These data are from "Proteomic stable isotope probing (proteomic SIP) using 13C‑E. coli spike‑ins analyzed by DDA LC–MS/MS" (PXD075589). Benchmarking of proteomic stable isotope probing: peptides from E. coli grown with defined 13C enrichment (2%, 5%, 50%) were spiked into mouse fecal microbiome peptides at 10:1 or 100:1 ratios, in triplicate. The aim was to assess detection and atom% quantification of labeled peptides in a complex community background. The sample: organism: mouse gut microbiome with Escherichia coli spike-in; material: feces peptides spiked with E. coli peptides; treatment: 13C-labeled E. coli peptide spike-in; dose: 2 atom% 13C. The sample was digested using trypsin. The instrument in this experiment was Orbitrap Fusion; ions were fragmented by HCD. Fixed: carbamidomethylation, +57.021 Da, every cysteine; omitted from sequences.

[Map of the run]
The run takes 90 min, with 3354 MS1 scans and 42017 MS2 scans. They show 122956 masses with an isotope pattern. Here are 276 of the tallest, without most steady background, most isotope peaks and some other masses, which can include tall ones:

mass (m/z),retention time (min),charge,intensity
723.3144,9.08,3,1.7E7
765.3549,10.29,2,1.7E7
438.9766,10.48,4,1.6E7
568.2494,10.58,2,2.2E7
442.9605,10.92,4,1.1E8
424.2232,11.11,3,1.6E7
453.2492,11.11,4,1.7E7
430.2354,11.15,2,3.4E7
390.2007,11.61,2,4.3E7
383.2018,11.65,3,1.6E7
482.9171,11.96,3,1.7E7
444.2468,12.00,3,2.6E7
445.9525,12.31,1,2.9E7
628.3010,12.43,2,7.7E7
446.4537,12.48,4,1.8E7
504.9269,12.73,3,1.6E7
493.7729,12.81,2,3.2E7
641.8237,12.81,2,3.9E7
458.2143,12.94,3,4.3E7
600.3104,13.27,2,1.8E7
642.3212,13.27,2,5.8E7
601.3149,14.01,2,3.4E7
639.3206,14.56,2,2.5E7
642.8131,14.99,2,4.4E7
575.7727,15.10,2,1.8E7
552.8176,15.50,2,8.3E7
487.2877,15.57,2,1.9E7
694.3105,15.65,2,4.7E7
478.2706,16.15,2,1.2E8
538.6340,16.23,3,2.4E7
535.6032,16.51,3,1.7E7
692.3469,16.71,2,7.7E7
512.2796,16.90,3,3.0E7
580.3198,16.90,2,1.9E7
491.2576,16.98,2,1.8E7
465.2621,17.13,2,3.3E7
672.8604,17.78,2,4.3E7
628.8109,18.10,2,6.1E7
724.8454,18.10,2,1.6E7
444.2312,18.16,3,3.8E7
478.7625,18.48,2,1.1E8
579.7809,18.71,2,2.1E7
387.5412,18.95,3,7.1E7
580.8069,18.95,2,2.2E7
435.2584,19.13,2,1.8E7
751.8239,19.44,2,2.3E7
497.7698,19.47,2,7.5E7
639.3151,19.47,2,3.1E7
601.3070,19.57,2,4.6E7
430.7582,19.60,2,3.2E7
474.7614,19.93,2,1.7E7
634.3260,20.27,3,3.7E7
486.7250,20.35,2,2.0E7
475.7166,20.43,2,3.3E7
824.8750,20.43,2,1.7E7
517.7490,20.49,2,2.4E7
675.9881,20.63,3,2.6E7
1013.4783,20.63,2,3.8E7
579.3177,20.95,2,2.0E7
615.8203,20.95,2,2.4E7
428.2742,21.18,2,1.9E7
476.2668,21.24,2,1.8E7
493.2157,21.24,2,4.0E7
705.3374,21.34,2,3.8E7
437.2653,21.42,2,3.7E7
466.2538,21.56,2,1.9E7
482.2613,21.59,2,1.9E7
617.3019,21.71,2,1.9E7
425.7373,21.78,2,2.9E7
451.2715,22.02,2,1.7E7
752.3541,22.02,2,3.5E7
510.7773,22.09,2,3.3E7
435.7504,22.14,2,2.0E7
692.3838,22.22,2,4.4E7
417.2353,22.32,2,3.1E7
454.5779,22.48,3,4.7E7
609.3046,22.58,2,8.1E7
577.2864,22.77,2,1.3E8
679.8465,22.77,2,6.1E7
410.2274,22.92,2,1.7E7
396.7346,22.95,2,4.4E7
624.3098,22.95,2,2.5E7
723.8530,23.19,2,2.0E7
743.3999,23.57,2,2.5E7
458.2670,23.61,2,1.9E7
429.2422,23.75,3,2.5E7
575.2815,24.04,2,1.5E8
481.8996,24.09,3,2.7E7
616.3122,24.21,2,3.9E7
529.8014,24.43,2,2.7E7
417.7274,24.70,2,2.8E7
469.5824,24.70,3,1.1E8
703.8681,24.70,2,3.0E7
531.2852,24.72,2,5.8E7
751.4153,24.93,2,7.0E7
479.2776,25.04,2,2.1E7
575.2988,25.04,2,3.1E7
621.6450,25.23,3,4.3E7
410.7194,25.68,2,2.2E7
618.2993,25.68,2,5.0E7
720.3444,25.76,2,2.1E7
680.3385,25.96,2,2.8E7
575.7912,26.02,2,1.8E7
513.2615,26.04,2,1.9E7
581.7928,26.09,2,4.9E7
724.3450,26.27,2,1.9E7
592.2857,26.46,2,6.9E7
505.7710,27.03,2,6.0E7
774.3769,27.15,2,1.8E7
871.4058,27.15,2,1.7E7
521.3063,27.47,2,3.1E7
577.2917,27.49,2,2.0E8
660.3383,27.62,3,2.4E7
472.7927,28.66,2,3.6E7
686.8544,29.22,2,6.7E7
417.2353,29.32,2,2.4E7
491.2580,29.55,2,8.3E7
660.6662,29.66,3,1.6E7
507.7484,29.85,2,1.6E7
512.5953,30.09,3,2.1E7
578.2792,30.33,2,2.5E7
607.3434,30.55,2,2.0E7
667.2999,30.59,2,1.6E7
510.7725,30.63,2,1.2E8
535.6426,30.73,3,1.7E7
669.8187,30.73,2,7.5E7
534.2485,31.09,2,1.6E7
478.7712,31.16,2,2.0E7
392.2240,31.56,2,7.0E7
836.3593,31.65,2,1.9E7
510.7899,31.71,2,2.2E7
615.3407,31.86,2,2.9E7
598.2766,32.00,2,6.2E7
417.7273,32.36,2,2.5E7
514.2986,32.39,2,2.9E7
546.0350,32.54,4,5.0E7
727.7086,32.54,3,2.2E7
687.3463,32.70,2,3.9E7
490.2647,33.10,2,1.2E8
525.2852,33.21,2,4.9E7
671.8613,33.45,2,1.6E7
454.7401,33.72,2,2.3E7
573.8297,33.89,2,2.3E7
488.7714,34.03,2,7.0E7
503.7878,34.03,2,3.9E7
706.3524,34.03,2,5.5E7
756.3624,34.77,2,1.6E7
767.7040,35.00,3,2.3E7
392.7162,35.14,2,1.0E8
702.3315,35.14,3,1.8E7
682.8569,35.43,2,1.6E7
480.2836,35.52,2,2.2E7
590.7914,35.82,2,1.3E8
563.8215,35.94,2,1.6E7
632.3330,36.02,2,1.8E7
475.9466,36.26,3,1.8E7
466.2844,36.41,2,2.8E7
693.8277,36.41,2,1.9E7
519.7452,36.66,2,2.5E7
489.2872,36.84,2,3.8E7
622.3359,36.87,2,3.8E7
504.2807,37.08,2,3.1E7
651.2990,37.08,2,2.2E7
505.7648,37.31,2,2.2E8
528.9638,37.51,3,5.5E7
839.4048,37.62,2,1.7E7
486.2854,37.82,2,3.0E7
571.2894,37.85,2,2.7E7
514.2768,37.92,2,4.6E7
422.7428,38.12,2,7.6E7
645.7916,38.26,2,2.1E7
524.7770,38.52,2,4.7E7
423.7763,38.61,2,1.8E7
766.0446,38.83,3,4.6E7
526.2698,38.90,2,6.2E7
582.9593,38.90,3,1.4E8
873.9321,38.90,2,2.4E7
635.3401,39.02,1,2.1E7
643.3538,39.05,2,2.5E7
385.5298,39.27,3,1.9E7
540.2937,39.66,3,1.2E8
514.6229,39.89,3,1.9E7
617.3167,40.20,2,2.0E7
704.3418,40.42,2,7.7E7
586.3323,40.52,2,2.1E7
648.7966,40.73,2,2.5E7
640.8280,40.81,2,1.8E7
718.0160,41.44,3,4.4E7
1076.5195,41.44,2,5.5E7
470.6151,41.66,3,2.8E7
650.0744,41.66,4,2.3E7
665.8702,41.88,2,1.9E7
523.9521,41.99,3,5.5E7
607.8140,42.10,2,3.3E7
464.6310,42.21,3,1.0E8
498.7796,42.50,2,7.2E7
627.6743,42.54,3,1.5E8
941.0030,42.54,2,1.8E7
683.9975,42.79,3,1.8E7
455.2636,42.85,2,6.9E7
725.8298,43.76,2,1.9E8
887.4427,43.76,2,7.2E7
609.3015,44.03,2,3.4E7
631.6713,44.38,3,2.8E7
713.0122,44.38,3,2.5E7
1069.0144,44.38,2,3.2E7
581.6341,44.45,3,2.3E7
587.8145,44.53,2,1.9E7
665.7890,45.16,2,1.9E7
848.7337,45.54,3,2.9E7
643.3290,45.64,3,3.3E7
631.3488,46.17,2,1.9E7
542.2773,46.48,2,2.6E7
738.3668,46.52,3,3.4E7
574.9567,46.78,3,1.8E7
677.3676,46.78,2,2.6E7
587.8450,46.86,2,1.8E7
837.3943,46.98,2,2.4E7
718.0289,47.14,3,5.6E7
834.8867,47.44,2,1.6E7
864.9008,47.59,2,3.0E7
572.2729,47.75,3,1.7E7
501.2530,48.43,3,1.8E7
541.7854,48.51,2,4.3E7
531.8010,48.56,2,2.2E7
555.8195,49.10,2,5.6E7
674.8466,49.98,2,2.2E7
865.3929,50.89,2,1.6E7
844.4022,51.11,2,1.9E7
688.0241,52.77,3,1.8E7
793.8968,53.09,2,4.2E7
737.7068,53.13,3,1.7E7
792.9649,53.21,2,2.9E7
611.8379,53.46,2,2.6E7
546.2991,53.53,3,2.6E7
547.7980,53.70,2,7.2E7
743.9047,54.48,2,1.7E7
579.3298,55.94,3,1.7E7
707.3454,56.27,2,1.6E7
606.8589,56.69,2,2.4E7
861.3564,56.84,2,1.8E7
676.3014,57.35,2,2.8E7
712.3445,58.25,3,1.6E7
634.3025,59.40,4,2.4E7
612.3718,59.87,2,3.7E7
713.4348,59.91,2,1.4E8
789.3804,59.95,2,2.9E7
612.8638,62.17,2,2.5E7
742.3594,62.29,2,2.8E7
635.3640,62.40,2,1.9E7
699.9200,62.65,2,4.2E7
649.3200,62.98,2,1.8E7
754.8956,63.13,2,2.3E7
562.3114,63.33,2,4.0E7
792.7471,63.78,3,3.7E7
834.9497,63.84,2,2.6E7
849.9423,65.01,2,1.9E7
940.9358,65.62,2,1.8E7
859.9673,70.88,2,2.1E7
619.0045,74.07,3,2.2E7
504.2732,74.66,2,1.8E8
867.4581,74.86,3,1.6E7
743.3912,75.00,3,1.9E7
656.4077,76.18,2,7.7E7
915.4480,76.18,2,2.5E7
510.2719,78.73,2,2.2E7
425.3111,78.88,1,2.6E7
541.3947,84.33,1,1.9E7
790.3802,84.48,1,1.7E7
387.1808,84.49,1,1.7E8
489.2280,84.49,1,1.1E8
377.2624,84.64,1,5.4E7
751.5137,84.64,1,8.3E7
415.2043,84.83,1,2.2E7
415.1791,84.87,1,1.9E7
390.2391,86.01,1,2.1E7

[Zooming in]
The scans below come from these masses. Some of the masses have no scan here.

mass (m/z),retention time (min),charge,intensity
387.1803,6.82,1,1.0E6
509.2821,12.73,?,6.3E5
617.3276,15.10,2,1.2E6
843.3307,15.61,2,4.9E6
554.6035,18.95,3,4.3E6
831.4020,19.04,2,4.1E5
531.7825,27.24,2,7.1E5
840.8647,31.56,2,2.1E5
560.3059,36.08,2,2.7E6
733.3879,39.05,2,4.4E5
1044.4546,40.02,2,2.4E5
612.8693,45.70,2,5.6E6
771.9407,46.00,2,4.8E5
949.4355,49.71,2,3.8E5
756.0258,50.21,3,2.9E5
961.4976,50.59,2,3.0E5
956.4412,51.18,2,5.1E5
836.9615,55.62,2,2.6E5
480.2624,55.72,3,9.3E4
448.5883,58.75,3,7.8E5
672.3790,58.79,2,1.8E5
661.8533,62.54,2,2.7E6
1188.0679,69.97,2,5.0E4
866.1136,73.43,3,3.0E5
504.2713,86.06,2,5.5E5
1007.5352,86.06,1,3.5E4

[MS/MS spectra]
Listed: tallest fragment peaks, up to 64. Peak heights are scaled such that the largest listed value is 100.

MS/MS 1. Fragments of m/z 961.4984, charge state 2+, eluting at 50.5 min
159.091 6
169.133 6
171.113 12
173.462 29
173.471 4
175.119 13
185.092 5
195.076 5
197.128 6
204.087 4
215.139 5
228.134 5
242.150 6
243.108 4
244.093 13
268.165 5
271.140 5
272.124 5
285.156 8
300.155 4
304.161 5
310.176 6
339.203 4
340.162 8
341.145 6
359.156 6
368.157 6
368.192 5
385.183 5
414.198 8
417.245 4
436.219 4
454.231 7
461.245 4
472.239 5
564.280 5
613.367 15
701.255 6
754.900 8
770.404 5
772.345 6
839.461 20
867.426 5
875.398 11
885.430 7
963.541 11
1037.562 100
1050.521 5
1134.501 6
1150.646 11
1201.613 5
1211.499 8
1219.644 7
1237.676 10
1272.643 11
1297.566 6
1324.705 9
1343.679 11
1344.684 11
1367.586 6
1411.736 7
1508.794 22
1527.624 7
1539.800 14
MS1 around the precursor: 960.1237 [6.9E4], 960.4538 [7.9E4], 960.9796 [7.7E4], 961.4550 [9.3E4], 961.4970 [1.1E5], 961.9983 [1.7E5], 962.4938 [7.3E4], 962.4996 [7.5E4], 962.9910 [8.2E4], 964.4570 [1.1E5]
Matched peaks: none
Top candidate: unknown

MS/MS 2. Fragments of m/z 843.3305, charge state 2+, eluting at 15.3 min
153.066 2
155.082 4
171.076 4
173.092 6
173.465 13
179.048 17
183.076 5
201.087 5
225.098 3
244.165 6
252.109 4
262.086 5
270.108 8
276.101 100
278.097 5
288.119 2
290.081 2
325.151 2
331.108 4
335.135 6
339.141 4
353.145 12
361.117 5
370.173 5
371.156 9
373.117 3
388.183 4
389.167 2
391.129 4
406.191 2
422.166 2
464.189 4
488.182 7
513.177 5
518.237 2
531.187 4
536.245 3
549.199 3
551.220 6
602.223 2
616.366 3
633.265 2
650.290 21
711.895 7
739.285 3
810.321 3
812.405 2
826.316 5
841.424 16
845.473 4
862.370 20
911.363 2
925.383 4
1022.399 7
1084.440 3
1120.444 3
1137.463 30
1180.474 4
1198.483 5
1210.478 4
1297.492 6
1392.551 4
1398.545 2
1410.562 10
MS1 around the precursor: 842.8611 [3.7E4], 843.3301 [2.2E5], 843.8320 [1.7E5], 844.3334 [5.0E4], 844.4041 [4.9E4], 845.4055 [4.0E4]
Matched peaks: [(276.10, "y2"), (1137.46, "y10"), (650.29, "int(PDVSHN)"), (179.05, "y1"), (1410.56, "b13"), (371.16, "b4-H2O"), (270.11, "b3-H2O"), (488.18, "y4"), (1022.40, "y9-H2O"), (173.09, "a2"), (1297.49, "y11"), (201.09, "b2"), (826.32, "y7"), (1198.48, "b11"), (183.08, "b2-H2O"), (262.09, "int(TC)"), (1392.55, "b13-H2O"), (531.19, "b5-H2O"), (464.19, "int(HNPD)"), (339.14, "int(SHN)"), (391.13, "y3"), (252.11, "int(HN)"), (925.38, "y8"), (1180.47, "b11-H2O"), (536.25, "int(PDVSH)"), (1120.44, "y10-NH3"), (225.10, "int(SH)"), (739.29, "y6"), (373.12, "y3-H2O"), (549.20, "b5"), (1084.44, "b10"), (602.22, "y5"), (288.12, "b3"), (389.17, "b4"), (1398.55, "y12")]
Top candidate: EASTCPDVSHNPDPC - very high

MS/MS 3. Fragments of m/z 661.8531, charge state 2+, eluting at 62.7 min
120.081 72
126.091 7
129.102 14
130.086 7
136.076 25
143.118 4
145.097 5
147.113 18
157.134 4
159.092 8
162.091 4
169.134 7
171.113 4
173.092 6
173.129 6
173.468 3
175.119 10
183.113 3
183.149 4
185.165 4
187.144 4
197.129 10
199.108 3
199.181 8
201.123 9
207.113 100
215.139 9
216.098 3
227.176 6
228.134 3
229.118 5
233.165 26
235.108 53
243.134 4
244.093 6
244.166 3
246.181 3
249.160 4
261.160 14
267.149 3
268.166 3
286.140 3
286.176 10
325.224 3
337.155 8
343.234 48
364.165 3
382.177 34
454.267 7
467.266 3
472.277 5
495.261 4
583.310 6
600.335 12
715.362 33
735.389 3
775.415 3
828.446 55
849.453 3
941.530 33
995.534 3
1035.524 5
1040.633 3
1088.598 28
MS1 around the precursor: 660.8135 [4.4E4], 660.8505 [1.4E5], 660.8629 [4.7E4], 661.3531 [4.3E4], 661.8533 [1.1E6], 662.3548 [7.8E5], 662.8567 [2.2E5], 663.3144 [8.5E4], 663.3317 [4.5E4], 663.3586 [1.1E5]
Matched peaks: [(207.11, "a2"), (120.08, "imm. F"), (828.45, "y7"), (235.11, "b2"), (343.23, "y3"), (382.18, "b3"), (715.36, "y6"), (941.53, "y8"), (1088.60, "y9"), (233.17, "int(FL-CO)"), (147.11, "y1"), (129.10, "y1-H2O"), (261.16, "int(FL)"), (600.34, "y5"), (197.13, "int(PV)"), (201.12, "int(LD-CO)"), (199.18, "int(LL-CO)"), (169.13, "int(PV-CO)"), (130.09, "y1-NH3"), (454.27, "y4-H2O"), (583.31, "y5-NH3"), (244.09, "int(DQ)"), (227.18, "int(LL)"), (472.28, "y4"), (229.12, "int(LD)"), (495.26, "b4"), (216.10, "int(DQ-CO)"), (467.27, "a4"), (364.17, "b3-H2O"), (325.22, "y3-H2O"), (246.18, "y2")]
Top candidate: SFFLLDQEPVK - very high

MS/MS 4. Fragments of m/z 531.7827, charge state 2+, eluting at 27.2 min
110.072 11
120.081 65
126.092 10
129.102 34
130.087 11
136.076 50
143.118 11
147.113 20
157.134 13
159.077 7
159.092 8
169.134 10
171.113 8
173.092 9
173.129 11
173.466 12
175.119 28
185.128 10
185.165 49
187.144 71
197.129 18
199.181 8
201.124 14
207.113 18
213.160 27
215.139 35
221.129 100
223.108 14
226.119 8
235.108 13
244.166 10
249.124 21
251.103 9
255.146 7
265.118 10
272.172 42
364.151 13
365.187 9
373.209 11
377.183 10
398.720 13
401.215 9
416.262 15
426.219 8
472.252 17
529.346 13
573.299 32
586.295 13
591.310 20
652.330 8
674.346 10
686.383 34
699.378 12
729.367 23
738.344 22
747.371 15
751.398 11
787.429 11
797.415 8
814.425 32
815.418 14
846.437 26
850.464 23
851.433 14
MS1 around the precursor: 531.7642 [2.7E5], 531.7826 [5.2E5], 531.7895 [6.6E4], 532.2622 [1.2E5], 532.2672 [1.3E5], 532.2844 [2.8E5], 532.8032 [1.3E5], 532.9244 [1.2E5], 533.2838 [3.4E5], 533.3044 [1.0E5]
Matched peaks: [(221.13, "a2"), (120.08, "imm. F"), (272.17, "y2"), (686.38, "y6"), (573.30, "y5"), (175.12, "y1"), (249.12, "b2"), (591.31, "b5"), (472.25, "y4"), (398.72, "y7-H2O²⁺"), (377.18, "b3"), (401.22, "y3"), (797.42, "y7-NH3"), (255.15, "y2-NH3")]
Top candidate: TFQLTAEPR - very high

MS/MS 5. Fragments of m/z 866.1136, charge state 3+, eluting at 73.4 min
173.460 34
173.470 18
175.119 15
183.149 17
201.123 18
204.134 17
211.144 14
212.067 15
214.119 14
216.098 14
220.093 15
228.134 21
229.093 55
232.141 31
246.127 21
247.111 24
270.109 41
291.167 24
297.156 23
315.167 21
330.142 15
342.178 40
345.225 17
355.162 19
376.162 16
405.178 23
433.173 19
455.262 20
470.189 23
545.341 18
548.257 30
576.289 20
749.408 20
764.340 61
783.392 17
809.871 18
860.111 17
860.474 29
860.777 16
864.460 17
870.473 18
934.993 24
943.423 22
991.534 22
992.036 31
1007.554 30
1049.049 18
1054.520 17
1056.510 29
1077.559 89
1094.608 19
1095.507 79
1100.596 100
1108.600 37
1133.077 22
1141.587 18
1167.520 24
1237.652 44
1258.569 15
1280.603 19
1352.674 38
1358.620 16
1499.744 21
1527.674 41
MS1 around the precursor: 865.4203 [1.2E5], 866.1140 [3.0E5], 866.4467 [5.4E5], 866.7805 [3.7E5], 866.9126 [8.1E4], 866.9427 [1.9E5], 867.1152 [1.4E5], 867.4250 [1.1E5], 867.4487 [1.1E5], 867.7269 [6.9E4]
Matched peaks: [(1100.60, "y11"), (1077.56, "y20²⁺"), (1237.65, "y12"), (992.04, "y18²⁺+i"), (291.17, "y3"), (934.99, "y17²⁺"), (297.16, "b4-H2O"), (1133.08, "y21-NH3²⁺"), (991.53, "y18²⁺"), (315.17, "b4"), (749.41, "y14²⁺"), (870.47, "y16²⁺"), (1141.59, "y21²⁺"), (1049.05, "y19²⁺"), (204.13, "y2"), (860.11, "prec-H2O³⁺"), (216.10, "int(GGT)"), (214.12, "b3")]
Top candidate: VGGTQGDLEEIFLHPGESVIQVSGK - very high

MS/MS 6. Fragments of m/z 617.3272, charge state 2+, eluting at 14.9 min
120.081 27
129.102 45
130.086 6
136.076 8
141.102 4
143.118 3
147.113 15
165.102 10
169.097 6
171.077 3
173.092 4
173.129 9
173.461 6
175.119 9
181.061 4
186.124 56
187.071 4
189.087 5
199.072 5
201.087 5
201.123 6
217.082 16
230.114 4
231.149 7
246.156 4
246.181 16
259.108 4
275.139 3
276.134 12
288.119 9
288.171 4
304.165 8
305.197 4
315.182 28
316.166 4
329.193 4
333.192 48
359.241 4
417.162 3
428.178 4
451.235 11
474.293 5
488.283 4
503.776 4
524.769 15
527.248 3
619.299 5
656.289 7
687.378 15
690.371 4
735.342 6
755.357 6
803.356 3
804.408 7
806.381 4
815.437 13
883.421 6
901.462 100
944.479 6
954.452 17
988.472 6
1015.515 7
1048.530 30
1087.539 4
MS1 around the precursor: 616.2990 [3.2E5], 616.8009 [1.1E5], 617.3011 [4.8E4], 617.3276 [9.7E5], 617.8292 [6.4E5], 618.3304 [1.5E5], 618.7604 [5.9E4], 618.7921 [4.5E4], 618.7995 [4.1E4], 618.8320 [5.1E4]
Matched peaks: [(901.46, "y8"), (186.12, "b2"), (333.19, "b3"), (129.10, "y1-H2O"), (1048.53, "y9"), (315.18, "b3-H2O"), (120.08, "imm. F"), (246.18, "y2"), (217.08, "int(SE)"), (147.11, "y1"), (524.77, "y9²⁺"), (451.24, "y8²⁺"), (804.41, "y7"), (656.29, "int(PNSEVE)"), (130.09, "y1-NH3"), (988.47, "b9"), (169.10, "b2-NH3"), (189.09, "int(SE-CO)"), (199.07, "int(SE-H2O)"), (474.29, "y4"), (305.20, "a3"), (690.37, "y6"), (316.17, "b6²⁺"), (428.18, "int(PNSE)"), (1087.54, "b10"), (527.25, "int(PNSEV)")]
Top candidate: GKFPNSEVEVK - very high

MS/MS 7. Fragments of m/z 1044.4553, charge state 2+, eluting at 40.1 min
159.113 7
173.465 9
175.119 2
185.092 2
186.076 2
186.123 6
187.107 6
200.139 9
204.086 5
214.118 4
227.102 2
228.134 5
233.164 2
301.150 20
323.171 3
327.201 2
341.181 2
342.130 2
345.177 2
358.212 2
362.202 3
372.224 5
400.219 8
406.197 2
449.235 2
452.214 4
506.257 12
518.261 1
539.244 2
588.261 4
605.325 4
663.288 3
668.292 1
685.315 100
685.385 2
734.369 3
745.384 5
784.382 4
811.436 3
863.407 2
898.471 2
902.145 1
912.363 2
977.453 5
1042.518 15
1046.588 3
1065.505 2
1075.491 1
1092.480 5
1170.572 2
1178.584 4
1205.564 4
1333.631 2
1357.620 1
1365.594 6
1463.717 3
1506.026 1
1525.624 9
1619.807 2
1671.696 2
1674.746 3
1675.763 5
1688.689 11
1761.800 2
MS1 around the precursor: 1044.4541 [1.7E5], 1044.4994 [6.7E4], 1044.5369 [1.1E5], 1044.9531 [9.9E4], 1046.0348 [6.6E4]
Matched peaks: [(301.15, "b3"), (506.26, "y5"), (1688.69, "y14"), (1525.62, "y13"), (400.22, "b4"), (159.11, "a2"), (1365.59, "y12"), (187.11, "b2"), (977.45, "y9"), (1092.48, "y10"), (372.22, "a4"), (605.33, "y6"), (1205.56, "y11"), (734.37, "y7"), (362.20, "y3"), (449.24, "y4"), (863.41, "y8"), (345.18, "y3-NH3")]
Top candidate: SVNVYCCLDNEEVGSNTK - very high

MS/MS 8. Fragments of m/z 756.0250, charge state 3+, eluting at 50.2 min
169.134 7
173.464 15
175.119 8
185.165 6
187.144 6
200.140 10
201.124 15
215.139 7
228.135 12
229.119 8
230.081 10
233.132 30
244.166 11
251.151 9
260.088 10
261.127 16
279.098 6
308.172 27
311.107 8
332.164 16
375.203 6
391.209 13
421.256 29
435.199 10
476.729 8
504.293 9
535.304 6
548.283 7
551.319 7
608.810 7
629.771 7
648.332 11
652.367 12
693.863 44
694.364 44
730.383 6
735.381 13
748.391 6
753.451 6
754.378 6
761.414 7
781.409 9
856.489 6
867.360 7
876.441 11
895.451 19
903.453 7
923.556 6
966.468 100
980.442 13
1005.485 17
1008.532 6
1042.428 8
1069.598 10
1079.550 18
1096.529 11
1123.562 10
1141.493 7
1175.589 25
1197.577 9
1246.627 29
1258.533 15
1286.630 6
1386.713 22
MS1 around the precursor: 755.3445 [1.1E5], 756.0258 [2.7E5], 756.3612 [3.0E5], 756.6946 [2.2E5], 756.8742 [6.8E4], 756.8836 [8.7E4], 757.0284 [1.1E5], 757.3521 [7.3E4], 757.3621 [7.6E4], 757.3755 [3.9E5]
Matched peaks: [(895.45, "y8"), (1258.53, "b11"), (980.44, "b9"), (391.21, "y7²⁺"), (652.37, "y6"), (1123.56, "y10"), (260.09, "b3"), (781.41, "y7"), (867.36, "b8"), (629.77, "b11²⁺"), (551.32, "y5"), (1008.53, "y9"), (1286.63, "y11")]
Top candidate: SGDLENHNLYDLNETGTFVK - high

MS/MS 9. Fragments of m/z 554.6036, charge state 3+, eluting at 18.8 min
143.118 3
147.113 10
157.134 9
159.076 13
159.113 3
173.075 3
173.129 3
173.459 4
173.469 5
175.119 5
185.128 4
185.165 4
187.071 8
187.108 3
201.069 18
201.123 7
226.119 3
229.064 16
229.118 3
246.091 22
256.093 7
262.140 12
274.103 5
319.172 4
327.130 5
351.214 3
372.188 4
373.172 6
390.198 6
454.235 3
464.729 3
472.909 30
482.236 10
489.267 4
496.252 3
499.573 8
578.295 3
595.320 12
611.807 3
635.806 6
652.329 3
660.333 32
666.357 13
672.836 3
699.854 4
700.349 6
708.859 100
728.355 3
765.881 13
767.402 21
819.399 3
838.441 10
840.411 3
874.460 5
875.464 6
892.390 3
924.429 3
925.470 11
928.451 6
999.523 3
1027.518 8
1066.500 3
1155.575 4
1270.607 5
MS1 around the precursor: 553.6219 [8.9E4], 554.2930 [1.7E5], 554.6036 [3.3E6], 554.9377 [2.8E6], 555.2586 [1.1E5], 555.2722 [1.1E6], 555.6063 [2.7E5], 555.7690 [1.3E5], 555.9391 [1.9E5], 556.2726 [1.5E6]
Matched peaks: [(708.86, "y12²⁺"), (660.33, "y11²⁺"), (472.91, "y12³⁺"), (246.09, "b2"), (229.06, "b2-NH3"), (765.88, "y13²⁺"), (262.14, "y2"), (147.11, "y1"), (373.17, "y3-NH3"), (700.35, "y12-NH3²⁺"), (390.20, "y3"), (372.19, "y3-H2O"), (699.85, "y12-H2O²⁺"), (489.27, "y4"), (652.33, "y5"), (611.81, "y10²⁺"), (1066.50, "y9"), (351.21, "int(PPR)"), (840.41, "y7")]
Top candidate: MNPPRPETSYVQDK - very high

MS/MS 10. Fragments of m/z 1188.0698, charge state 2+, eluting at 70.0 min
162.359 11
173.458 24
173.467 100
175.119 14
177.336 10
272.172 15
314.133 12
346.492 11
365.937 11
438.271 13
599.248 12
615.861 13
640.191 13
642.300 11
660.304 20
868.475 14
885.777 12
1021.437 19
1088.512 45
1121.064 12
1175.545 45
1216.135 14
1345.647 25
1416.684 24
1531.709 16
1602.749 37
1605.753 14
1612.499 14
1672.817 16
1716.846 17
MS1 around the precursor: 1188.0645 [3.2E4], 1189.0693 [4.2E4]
Matched peaks: [(1088.51, "y9"), (1175.55, "y10"), (1602.75, "y15"), (1345.65, "y12"), (1416.68, "y13"), (660.30, "b6"), (1531.71, "y14"), (272.17, "y2"), (175.12, "y1"), (314.13, "int(SPE)"), (642.30, "b6-H2O")]
Top candidate: LSMEQAIADAGLSPEAYQNNPR - high

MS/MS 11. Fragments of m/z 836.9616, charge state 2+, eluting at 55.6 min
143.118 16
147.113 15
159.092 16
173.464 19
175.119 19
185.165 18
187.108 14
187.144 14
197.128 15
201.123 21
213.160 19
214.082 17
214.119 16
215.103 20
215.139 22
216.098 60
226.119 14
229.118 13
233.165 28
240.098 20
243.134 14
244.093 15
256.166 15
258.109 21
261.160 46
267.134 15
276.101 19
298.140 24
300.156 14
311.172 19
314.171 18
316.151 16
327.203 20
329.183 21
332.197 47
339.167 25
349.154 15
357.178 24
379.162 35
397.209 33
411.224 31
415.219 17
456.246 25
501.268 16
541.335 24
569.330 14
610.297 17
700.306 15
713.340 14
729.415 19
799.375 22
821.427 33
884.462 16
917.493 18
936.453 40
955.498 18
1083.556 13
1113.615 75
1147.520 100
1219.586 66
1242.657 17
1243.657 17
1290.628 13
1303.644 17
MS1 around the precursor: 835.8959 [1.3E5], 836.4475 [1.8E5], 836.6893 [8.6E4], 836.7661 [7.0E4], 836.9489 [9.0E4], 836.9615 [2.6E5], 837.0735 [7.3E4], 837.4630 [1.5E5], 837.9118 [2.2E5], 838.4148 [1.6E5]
Matched peaks: [(1113.62, "y11"), (332.20, "b3"), (261.16, "b2"), (233.17, "a2"), (729.42, "y7"), (917.49, "y9"), (1243.66, "y12+i"), (1242.66, "y12"), (316.15, "y3-NH3"), (147.11, "y1"), (187.11, "y2-NH3")]
Top candidate: IFAVEPVTSPVLSEGK - high

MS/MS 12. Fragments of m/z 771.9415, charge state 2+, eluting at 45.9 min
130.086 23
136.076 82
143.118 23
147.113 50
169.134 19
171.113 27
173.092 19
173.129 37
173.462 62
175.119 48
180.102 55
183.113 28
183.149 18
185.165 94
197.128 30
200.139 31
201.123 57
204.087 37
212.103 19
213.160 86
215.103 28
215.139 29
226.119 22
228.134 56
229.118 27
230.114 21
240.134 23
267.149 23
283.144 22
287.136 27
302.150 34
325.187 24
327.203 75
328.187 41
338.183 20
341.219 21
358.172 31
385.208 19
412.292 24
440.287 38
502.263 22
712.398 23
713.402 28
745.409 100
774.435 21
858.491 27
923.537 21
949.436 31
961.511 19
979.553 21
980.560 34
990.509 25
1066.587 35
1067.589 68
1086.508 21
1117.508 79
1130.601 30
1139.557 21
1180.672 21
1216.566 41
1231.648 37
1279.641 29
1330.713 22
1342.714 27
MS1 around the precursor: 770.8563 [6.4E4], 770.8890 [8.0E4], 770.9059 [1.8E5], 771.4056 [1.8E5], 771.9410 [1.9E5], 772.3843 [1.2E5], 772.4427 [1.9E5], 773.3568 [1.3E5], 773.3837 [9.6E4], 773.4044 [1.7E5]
Matched peaks: [(745.41, "y7"), (185.17, "a2"), (213.16, "b2"), (147.11, "y1"), (328.19, "int(IVD)"), (1231.65, "y12"), (1130.60, "y11"), (713.40, "y14-H2O²⁺"), (858.49, "y8"), (130.09, "y1-NH3"), (1330.71, "y13")]
Top candidate: VIVTSNALPIVDSSK - high

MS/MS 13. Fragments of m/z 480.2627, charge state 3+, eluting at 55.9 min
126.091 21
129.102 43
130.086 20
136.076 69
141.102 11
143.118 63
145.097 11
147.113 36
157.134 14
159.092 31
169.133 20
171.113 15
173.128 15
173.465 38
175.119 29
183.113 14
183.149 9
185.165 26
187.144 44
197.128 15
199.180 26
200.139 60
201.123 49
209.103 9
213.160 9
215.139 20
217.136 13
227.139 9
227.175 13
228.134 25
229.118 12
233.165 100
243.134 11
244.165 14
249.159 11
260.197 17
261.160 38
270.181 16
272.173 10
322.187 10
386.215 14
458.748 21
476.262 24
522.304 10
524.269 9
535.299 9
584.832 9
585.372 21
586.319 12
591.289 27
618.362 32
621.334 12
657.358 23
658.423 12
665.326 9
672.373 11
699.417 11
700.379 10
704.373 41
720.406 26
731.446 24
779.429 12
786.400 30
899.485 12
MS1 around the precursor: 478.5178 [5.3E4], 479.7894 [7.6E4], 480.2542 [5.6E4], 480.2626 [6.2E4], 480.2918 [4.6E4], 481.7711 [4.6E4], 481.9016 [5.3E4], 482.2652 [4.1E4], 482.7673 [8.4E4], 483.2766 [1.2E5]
Matched peaks: [(233.17, "a2"), (136.08, "imm. Y"), (129.10, "y1-H2O"), (261.16, "b2"), (147.11, "y1"), (458.75, "y8²⁺"), (130.09, "y1-NH3"), (779.43, "y7")]
Top candidate: FLYVHYLGEAVK - high

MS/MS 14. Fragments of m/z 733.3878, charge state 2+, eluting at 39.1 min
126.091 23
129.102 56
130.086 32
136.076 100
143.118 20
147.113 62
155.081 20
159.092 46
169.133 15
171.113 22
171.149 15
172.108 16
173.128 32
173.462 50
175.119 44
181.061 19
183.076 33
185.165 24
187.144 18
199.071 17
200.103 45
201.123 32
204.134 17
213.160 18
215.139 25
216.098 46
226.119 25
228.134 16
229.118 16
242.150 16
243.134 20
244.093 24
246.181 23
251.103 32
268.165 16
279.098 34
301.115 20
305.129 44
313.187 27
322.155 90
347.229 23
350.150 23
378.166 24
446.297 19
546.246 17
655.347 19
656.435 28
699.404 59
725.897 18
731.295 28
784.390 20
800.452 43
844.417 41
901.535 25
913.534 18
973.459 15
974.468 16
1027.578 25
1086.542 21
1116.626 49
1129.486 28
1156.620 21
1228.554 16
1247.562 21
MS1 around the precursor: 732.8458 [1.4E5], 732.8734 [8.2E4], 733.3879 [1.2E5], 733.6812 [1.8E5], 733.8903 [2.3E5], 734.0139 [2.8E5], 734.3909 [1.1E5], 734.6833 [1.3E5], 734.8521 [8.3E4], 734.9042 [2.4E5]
Matched peaks: [(136.08, "imm. Y"), (322.16, "a2"), (147.11, "y1"), (129.10, "y1-H2O"), (1116.63, "y11"), (159.09, "imm. W"), (130.09, "y1-NH3"), (656.44, "y6"), (901.54, "y9"), (246.18, "y2"), (350.15, "b2"), (347.23, "y3"), (446.30, "y4")]
Top candidate: WYSQSGTPIVTVK - very high

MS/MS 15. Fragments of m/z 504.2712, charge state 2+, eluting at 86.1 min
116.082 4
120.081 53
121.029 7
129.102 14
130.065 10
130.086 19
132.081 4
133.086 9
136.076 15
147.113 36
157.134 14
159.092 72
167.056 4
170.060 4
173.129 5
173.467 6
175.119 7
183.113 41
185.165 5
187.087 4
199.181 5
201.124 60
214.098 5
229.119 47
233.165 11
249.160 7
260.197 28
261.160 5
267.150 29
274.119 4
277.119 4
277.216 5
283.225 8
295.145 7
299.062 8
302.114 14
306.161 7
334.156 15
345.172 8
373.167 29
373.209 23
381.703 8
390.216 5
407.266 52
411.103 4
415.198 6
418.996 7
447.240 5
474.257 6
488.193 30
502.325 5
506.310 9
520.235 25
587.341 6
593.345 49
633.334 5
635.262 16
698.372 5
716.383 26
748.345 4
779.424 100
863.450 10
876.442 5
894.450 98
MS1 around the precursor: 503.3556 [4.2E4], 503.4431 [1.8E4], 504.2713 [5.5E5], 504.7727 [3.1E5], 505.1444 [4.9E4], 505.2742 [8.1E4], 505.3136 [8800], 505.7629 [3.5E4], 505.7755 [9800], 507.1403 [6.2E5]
Matched peaks: [(779.42, "y5"), (894.45, "y6"), (159.09, "imm. W"), (201.12, "a2"), (120.08, "imm. F"), (407.27, "y3"), (593.35, "y4"), (229.12, "b2"), (147.11, "y1"), (488.19, "int(DWW)"), (373.17, "int(WW)"), (260.20, "y2"), (520.24, "int(WWF)"), (130.09, "y1-NH3"), (635.26, "int(DWWF)"), (334.16, "int(WF)"), (302.11, "int(DW)"), (129.10, "y1-H2O"), (233.17, "int(FI-CO)"), (345.17, "int(WW-CO)"), (381.70, "y5-NH3²⁺"), (306.16, "int(WF-CO)"), (415.20, "b3"), (876.44, "y6-H2O"), (447.24, "int(WFI)"), (261.16, "int(FI)"), (390.22, "y5²⁺"), (274.12, "int(DW-CO)"), (748.35, "b5")]
Top candidate: LDWWFIK - very high

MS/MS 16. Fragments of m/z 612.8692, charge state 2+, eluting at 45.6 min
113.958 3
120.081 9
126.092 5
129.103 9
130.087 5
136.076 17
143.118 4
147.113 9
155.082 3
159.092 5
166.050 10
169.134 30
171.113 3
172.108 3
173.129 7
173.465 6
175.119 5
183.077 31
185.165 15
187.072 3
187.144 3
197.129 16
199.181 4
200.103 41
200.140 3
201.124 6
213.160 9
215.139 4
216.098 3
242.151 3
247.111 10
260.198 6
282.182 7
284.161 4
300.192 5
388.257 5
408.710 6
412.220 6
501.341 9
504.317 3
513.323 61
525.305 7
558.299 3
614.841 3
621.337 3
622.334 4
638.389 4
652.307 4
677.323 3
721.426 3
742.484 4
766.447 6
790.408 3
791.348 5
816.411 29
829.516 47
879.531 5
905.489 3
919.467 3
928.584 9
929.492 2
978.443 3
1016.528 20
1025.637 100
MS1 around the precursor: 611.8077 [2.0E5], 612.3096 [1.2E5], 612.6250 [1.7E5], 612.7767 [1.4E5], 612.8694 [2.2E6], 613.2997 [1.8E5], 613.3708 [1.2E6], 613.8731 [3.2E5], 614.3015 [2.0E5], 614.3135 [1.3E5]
Matched peaks: [(1025.64, "y9"), (513.32, "y9²⁺"), (829.52, "y7"), (200.10, "b2"), (183.08, "b2-NH3"), (169.13, "int(PV-CO)"), (197.13, "int(PV)"), (928.58, "y8"), (147.11, "y1"), (501.34, "y4"), (129.10, "y1-H2O"), (525.31, "int(PVSQI)"), (412.22, "int(QPVS)"), (260.20, "y2"), (388.26, "y3"), (130.09, "y1-NH3"), (638.39, "int(PVSQIL)"), (742.48, "y6"), (284.16, "int(PVS)"), (504.32, "y9-H2O²⁺"), (242.15, "int(QI)"), (216.10, "int(SQ)"), (172.11, "a2")]
Top candidate: AQPVSQILQLK - very high

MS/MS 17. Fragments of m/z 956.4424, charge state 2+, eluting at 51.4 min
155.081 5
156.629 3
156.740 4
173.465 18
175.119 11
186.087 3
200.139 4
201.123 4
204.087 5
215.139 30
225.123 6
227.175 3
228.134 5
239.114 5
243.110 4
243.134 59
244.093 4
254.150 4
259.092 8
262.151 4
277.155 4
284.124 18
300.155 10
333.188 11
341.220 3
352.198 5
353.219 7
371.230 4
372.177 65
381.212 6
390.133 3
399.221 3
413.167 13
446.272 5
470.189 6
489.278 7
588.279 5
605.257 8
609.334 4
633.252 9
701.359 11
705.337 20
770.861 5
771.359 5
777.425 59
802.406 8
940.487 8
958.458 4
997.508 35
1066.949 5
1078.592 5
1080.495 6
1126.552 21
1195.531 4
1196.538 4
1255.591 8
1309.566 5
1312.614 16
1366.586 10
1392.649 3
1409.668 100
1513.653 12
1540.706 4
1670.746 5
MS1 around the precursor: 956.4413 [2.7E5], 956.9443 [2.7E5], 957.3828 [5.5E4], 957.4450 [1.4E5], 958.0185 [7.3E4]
Matched peaks: none
Top candidate: no confident match

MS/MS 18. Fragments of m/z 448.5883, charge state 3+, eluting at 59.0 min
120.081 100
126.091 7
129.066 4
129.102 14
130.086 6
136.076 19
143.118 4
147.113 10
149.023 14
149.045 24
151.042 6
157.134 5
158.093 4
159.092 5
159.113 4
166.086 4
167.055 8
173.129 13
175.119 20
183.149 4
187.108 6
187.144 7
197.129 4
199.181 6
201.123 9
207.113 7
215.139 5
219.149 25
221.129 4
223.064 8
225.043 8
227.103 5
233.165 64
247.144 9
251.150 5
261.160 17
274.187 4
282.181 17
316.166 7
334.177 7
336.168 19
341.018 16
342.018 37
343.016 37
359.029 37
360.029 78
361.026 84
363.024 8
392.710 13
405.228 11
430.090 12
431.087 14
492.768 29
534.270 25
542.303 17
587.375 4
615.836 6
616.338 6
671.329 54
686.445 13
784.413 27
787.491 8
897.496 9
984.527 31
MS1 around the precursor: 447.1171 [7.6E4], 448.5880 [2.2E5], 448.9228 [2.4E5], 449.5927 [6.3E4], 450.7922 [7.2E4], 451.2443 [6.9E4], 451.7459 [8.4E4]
Matched peaks: [(120.08, "imm. F"), (233.17, "a2"), (671.33, "y5"), (984.53, "y8"), (492.77, "y8²⁺"), (784.41, "y6"), (534.27, "y4"), (219.15, "int(FV-CO)"), (175.12, "y1"), (336.17, "y5²⁺"), (261.16, "b2"), (542.30, "y9²⁺"), (173.13, "int(SL-CO)"), (392.71, "y6²⁺"), (405.23, "y3"), (201.12, "int(SL)"), (897.50, "y7"), (247.14, "int(FV)"), (334.18, "int(FVS)"), (316.17, "int(FVS-H2O)"), (616.34, "y10²⁺+i"), (615.84, "y10²⁺"), (187.11, "int(VS)"), (251.15, "int(LH)"), (159.11, "int(VS-CO)"), (274.19, "y2"), (158.09, "y1-NH3")]
Top candidate: IFVSLLHEMVR - very high

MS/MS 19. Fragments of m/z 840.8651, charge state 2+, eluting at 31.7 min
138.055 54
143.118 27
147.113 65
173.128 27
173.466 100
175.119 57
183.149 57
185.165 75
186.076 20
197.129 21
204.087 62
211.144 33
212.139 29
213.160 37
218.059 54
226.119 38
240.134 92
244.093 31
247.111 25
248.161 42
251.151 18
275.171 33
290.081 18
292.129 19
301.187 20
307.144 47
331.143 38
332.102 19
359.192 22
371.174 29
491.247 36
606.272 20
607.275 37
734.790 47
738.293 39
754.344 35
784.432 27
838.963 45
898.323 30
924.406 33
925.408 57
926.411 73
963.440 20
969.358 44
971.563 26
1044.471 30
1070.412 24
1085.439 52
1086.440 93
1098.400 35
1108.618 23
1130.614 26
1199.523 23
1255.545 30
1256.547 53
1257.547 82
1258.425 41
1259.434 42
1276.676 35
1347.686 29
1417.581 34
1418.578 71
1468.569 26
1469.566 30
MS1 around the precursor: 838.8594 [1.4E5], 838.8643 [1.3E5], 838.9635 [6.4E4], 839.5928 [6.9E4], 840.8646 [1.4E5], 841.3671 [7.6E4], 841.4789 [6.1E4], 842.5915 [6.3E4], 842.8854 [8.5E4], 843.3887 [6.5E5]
Matched peaks: [(185.17, "a2"), (147.11, "y1"), (734.79, "y12²⁺"), (307.14, "y2"), (969.36, "y8"), (1259.43, "y10+i"), (1258.43, "y10"), (738.29, "y6"), (213.16, "b2"), (1098.40, "y9"), (1469.57, "y12+i"), (898.32, "y7"), (1468.57, "y12")]
Top candidate: IVPLCEACGCDVCK - very high

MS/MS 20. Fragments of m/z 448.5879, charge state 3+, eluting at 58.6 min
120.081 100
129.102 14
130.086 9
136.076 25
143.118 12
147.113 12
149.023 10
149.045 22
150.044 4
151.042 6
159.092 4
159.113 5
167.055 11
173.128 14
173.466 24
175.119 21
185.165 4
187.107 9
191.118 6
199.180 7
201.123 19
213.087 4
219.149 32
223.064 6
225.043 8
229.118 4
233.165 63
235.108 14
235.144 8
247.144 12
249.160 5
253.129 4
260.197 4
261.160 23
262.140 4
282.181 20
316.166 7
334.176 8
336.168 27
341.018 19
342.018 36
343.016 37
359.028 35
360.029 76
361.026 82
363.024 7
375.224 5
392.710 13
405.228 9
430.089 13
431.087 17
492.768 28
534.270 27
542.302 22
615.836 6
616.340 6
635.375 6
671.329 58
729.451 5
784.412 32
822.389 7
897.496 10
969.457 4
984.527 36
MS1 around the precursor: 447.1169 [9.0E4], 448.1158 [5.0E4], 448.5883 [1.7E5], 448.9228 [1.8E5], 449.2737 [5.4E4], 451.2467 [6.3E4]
The same precursor as scan 18 and at about the same time. The peaks in common include scan 18's y5²⁺, y6, y6²⁺, y7, y8, y8²⁺, y9²⁺ and y10²⁺.
Matched peaks: [(120.08, "imm. F"), (233.17, "a2"), (671.33, "y5"), (984.53, "y8"), (784.41, "y6"), (492.77, "y8²⁺"), (534.27, "y4"), (336.17, "y5²⁺"), (261.16, "b2"), (542.30, "y9²⁺"), (175.12, "y1"), (392.71, "y6²⁺"), (897.50, "y7"), (405.23, "y3"), (334.18, "int(FVS)"), (316.17, "int(FVS-H2O)"), (616.34, "y10²⁺+i"), (615.84, "y10²⁺")]
Top candidate: IFVSLLHEMVR - very high

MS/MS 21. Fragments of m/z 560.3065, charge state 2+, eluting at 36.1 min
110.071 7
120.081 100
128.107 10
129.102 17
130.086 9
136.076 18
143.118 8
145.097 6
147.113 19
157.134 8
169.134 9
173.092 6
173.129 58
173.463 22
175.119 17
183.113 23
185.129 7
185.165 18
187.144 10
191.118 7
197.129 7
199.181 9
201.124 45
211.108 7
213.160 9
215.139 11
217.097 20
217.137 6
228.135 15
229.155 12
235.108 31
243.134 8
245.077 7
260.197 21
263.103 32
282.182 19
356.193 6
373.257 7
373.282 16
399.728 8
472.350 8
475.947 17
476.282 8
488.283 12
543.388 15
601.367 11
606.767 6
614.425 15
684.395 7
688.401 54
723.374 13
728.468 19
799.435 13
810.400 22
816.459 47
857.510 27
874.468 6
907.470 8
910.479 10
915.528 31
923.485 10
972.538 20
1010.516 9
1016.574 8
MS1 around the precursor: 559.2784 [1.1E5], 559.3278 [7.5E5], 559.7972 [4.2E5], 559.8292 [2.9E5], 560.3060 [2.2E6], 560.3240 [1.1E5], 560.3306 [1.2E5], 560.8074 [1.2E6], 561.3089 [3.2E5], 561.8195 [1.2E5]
Matched peaks: [(120.08, "imm. F"), (263.10, "b2"), (235.11, "a2"), (857.51, "y8"), (260.20, "y2"), (972.54, "y9"), (728.47, "y7"), (147.11, "y1"), (129.10, "y1-H2O"), (373.28, "y3"), (543.39, "y5"), (614.43, "y6"), (130.09, "y1-NH3"), (472.35, "y4"), (356.19, "int(NAAV)")]
Top candidate: FDENAAVIIK - very high

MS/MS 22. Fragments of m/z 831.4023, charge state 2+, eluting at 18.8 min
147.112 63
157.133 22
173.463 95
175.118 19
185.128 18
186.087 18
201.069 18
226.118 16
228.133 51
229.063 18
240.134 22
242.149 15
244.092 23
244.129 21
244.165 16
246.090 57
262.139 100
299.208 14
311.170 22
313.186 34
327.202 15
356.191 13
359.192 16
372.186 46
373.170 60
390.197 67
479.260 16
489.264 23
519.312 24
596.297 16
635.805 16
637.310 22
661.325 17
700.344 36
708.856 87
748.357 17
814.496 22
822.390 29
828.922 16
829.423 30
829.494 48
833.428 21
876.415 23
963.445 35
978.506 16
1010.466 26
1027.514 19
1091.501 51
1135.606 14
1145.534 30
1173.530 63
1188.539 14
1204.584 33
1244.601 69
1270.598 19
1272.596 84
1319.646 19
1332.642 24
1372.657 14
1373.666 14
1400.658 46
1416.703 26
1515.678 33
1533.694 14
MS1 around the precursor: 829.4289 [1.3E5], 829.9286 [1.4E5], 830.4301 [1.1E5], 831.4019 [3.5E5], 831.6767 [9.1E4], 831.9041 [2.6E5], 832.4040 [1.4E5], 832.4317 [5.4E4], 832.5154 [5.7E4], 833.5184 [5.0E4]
The same neutral mass as scan 9, at another charge and at about the same time. Shared peaks include scan 9's b2, y1, y2, y3, y4 and y12²⁺.
Matched peaks: [(262.14, "y2"), (708.86, "y12²⁺"), (1272.60, "b11"), (1244.60, "a11"), (390.20, "y3"), (147.11, "y1"), (1173.53, "b10"), (373.17, "y3-NH3"), (246.09, "b2"), (228.13, "int(VQ)"), (372.19, "y3-H2O"), (1400.66, "b12"), (700.34, "y12-NH3²⁺"), (1515.68, "b13"), (1204.58, "y10-H2O"), (1145.53, "a10"), (822.39, "b7"), (1010.47, "b9"), (1416.70, "y12"), (244.09, "int(QD)"), (489.26, "y4"), (244.13, "y2-H2O"), (1319.65, "y11"), (229.06, "b2-NH3"), (596.30, "b5"), (1373.67, "a12+i"), (1372.66, "a12")]
Top candidate: MNPPRPETSYVQDK - very high

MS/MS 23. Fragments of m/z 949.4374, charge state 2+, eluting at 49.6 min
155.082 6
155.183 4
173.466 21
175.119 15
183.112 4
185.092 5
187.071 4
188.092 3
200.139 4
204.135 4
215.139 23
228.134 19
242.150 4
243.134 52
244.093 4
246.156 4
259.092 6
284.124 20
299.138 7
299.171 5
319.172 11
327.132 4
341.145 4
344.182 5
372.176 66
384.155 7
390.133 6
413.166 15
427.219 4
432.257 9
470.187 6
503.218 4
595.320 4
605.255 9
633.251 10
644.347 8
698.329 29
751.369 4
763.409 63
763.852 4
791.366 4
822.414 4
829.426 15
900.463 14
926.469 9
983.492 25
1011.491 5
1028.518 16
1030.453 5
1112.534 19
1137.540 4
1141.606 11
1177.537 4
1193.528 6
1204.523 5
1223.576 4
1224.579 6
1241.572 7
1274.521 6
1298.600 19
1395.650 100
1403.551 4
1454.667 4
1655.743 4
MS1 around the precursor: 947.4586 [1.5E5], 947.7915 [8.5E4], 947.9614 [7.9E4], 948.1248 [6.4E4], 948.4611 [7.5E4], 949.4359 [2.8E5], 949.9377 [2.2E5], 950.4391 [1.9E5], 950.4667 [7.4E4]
Matched peaks: [(1395.65, "y13"), (372.18, "b3"), (763.41, "y7"), (243.13, "b2"), (698.33, "y13²⁺"), (983.49, "y9"), (215.14, "a2"), (284.12, "int(PGE)"), (1112.53, "y10"), (1298.60, "y12"), (175.12, "y1"), (413.17, "int(PGEE)"), (319.17, "y3"), (633.25, "int(PGEEGY)"), (926.47, "y8"), (432.26, "y4"), (1241.57, "y11"), (390.13, "int(EEM)"), (259.09, "int(EE)"), (1224.58, "y11-H2O+i"), (155.08, "int(PG)"), (470.19, "int(PGEEG)"), (344.18, "a3"), (503.22, "b4"), (1655.74, "y15"), (763.85, "y14²⁺"), (595.32, "y5"), (1223.58, "y11-H2O"), (187.07, "int(GE)")]
Top candidate: LEEMPGEEGYPAYLGSR - very high

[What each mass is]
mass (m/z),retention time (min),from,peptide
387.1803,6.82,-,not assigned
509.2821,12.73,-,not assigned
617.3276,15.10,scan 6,GKFPNSEVEVK
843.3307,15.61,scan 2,EASTCPDVSHNPDPC
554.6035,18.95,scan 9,MNPPRPETSYVQDK
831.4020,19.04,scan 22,MNPPRPETSYVQDK
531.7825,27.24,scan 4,TFQLTAEPR
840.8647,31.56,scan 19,IVPLCEACGCDVCK
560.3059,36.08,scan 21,FDENAAVIIK
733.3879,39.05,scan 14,WYSQSGTPIVTVK
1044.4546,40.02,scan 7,SVNVYCCLDNEEVGSNTK
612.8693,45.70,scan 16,AQPVSQILQLK
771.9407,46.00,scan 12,VIVTSNALPIVDSSK
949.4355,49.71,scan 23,LEEMPGEEGYPAYLGSR
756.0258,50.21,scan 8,SGDLENHNLYDLNETGTFVK
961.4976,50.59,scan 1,not assigned
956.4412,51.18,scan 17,not assigned
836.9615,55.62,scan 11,IFAVEPVTSPVLSEGK
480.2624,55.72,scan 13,FLYVHYLGEAVK
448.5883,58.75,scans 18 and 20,IFVSLLHEMVR
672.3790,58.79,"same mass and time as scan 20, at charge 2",IFVSLLHEMVR
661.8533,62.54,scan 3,SFFLLDQEPVK
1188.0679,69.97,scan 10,LSMEQAIADAGLSPEAYQNNPR
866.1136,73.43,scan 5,VGGTQGDLEEIFLHPGESVIQVSGK
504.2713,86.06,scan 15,LDWWFIK
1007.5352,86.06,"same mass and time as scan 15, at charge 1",LDWWFIK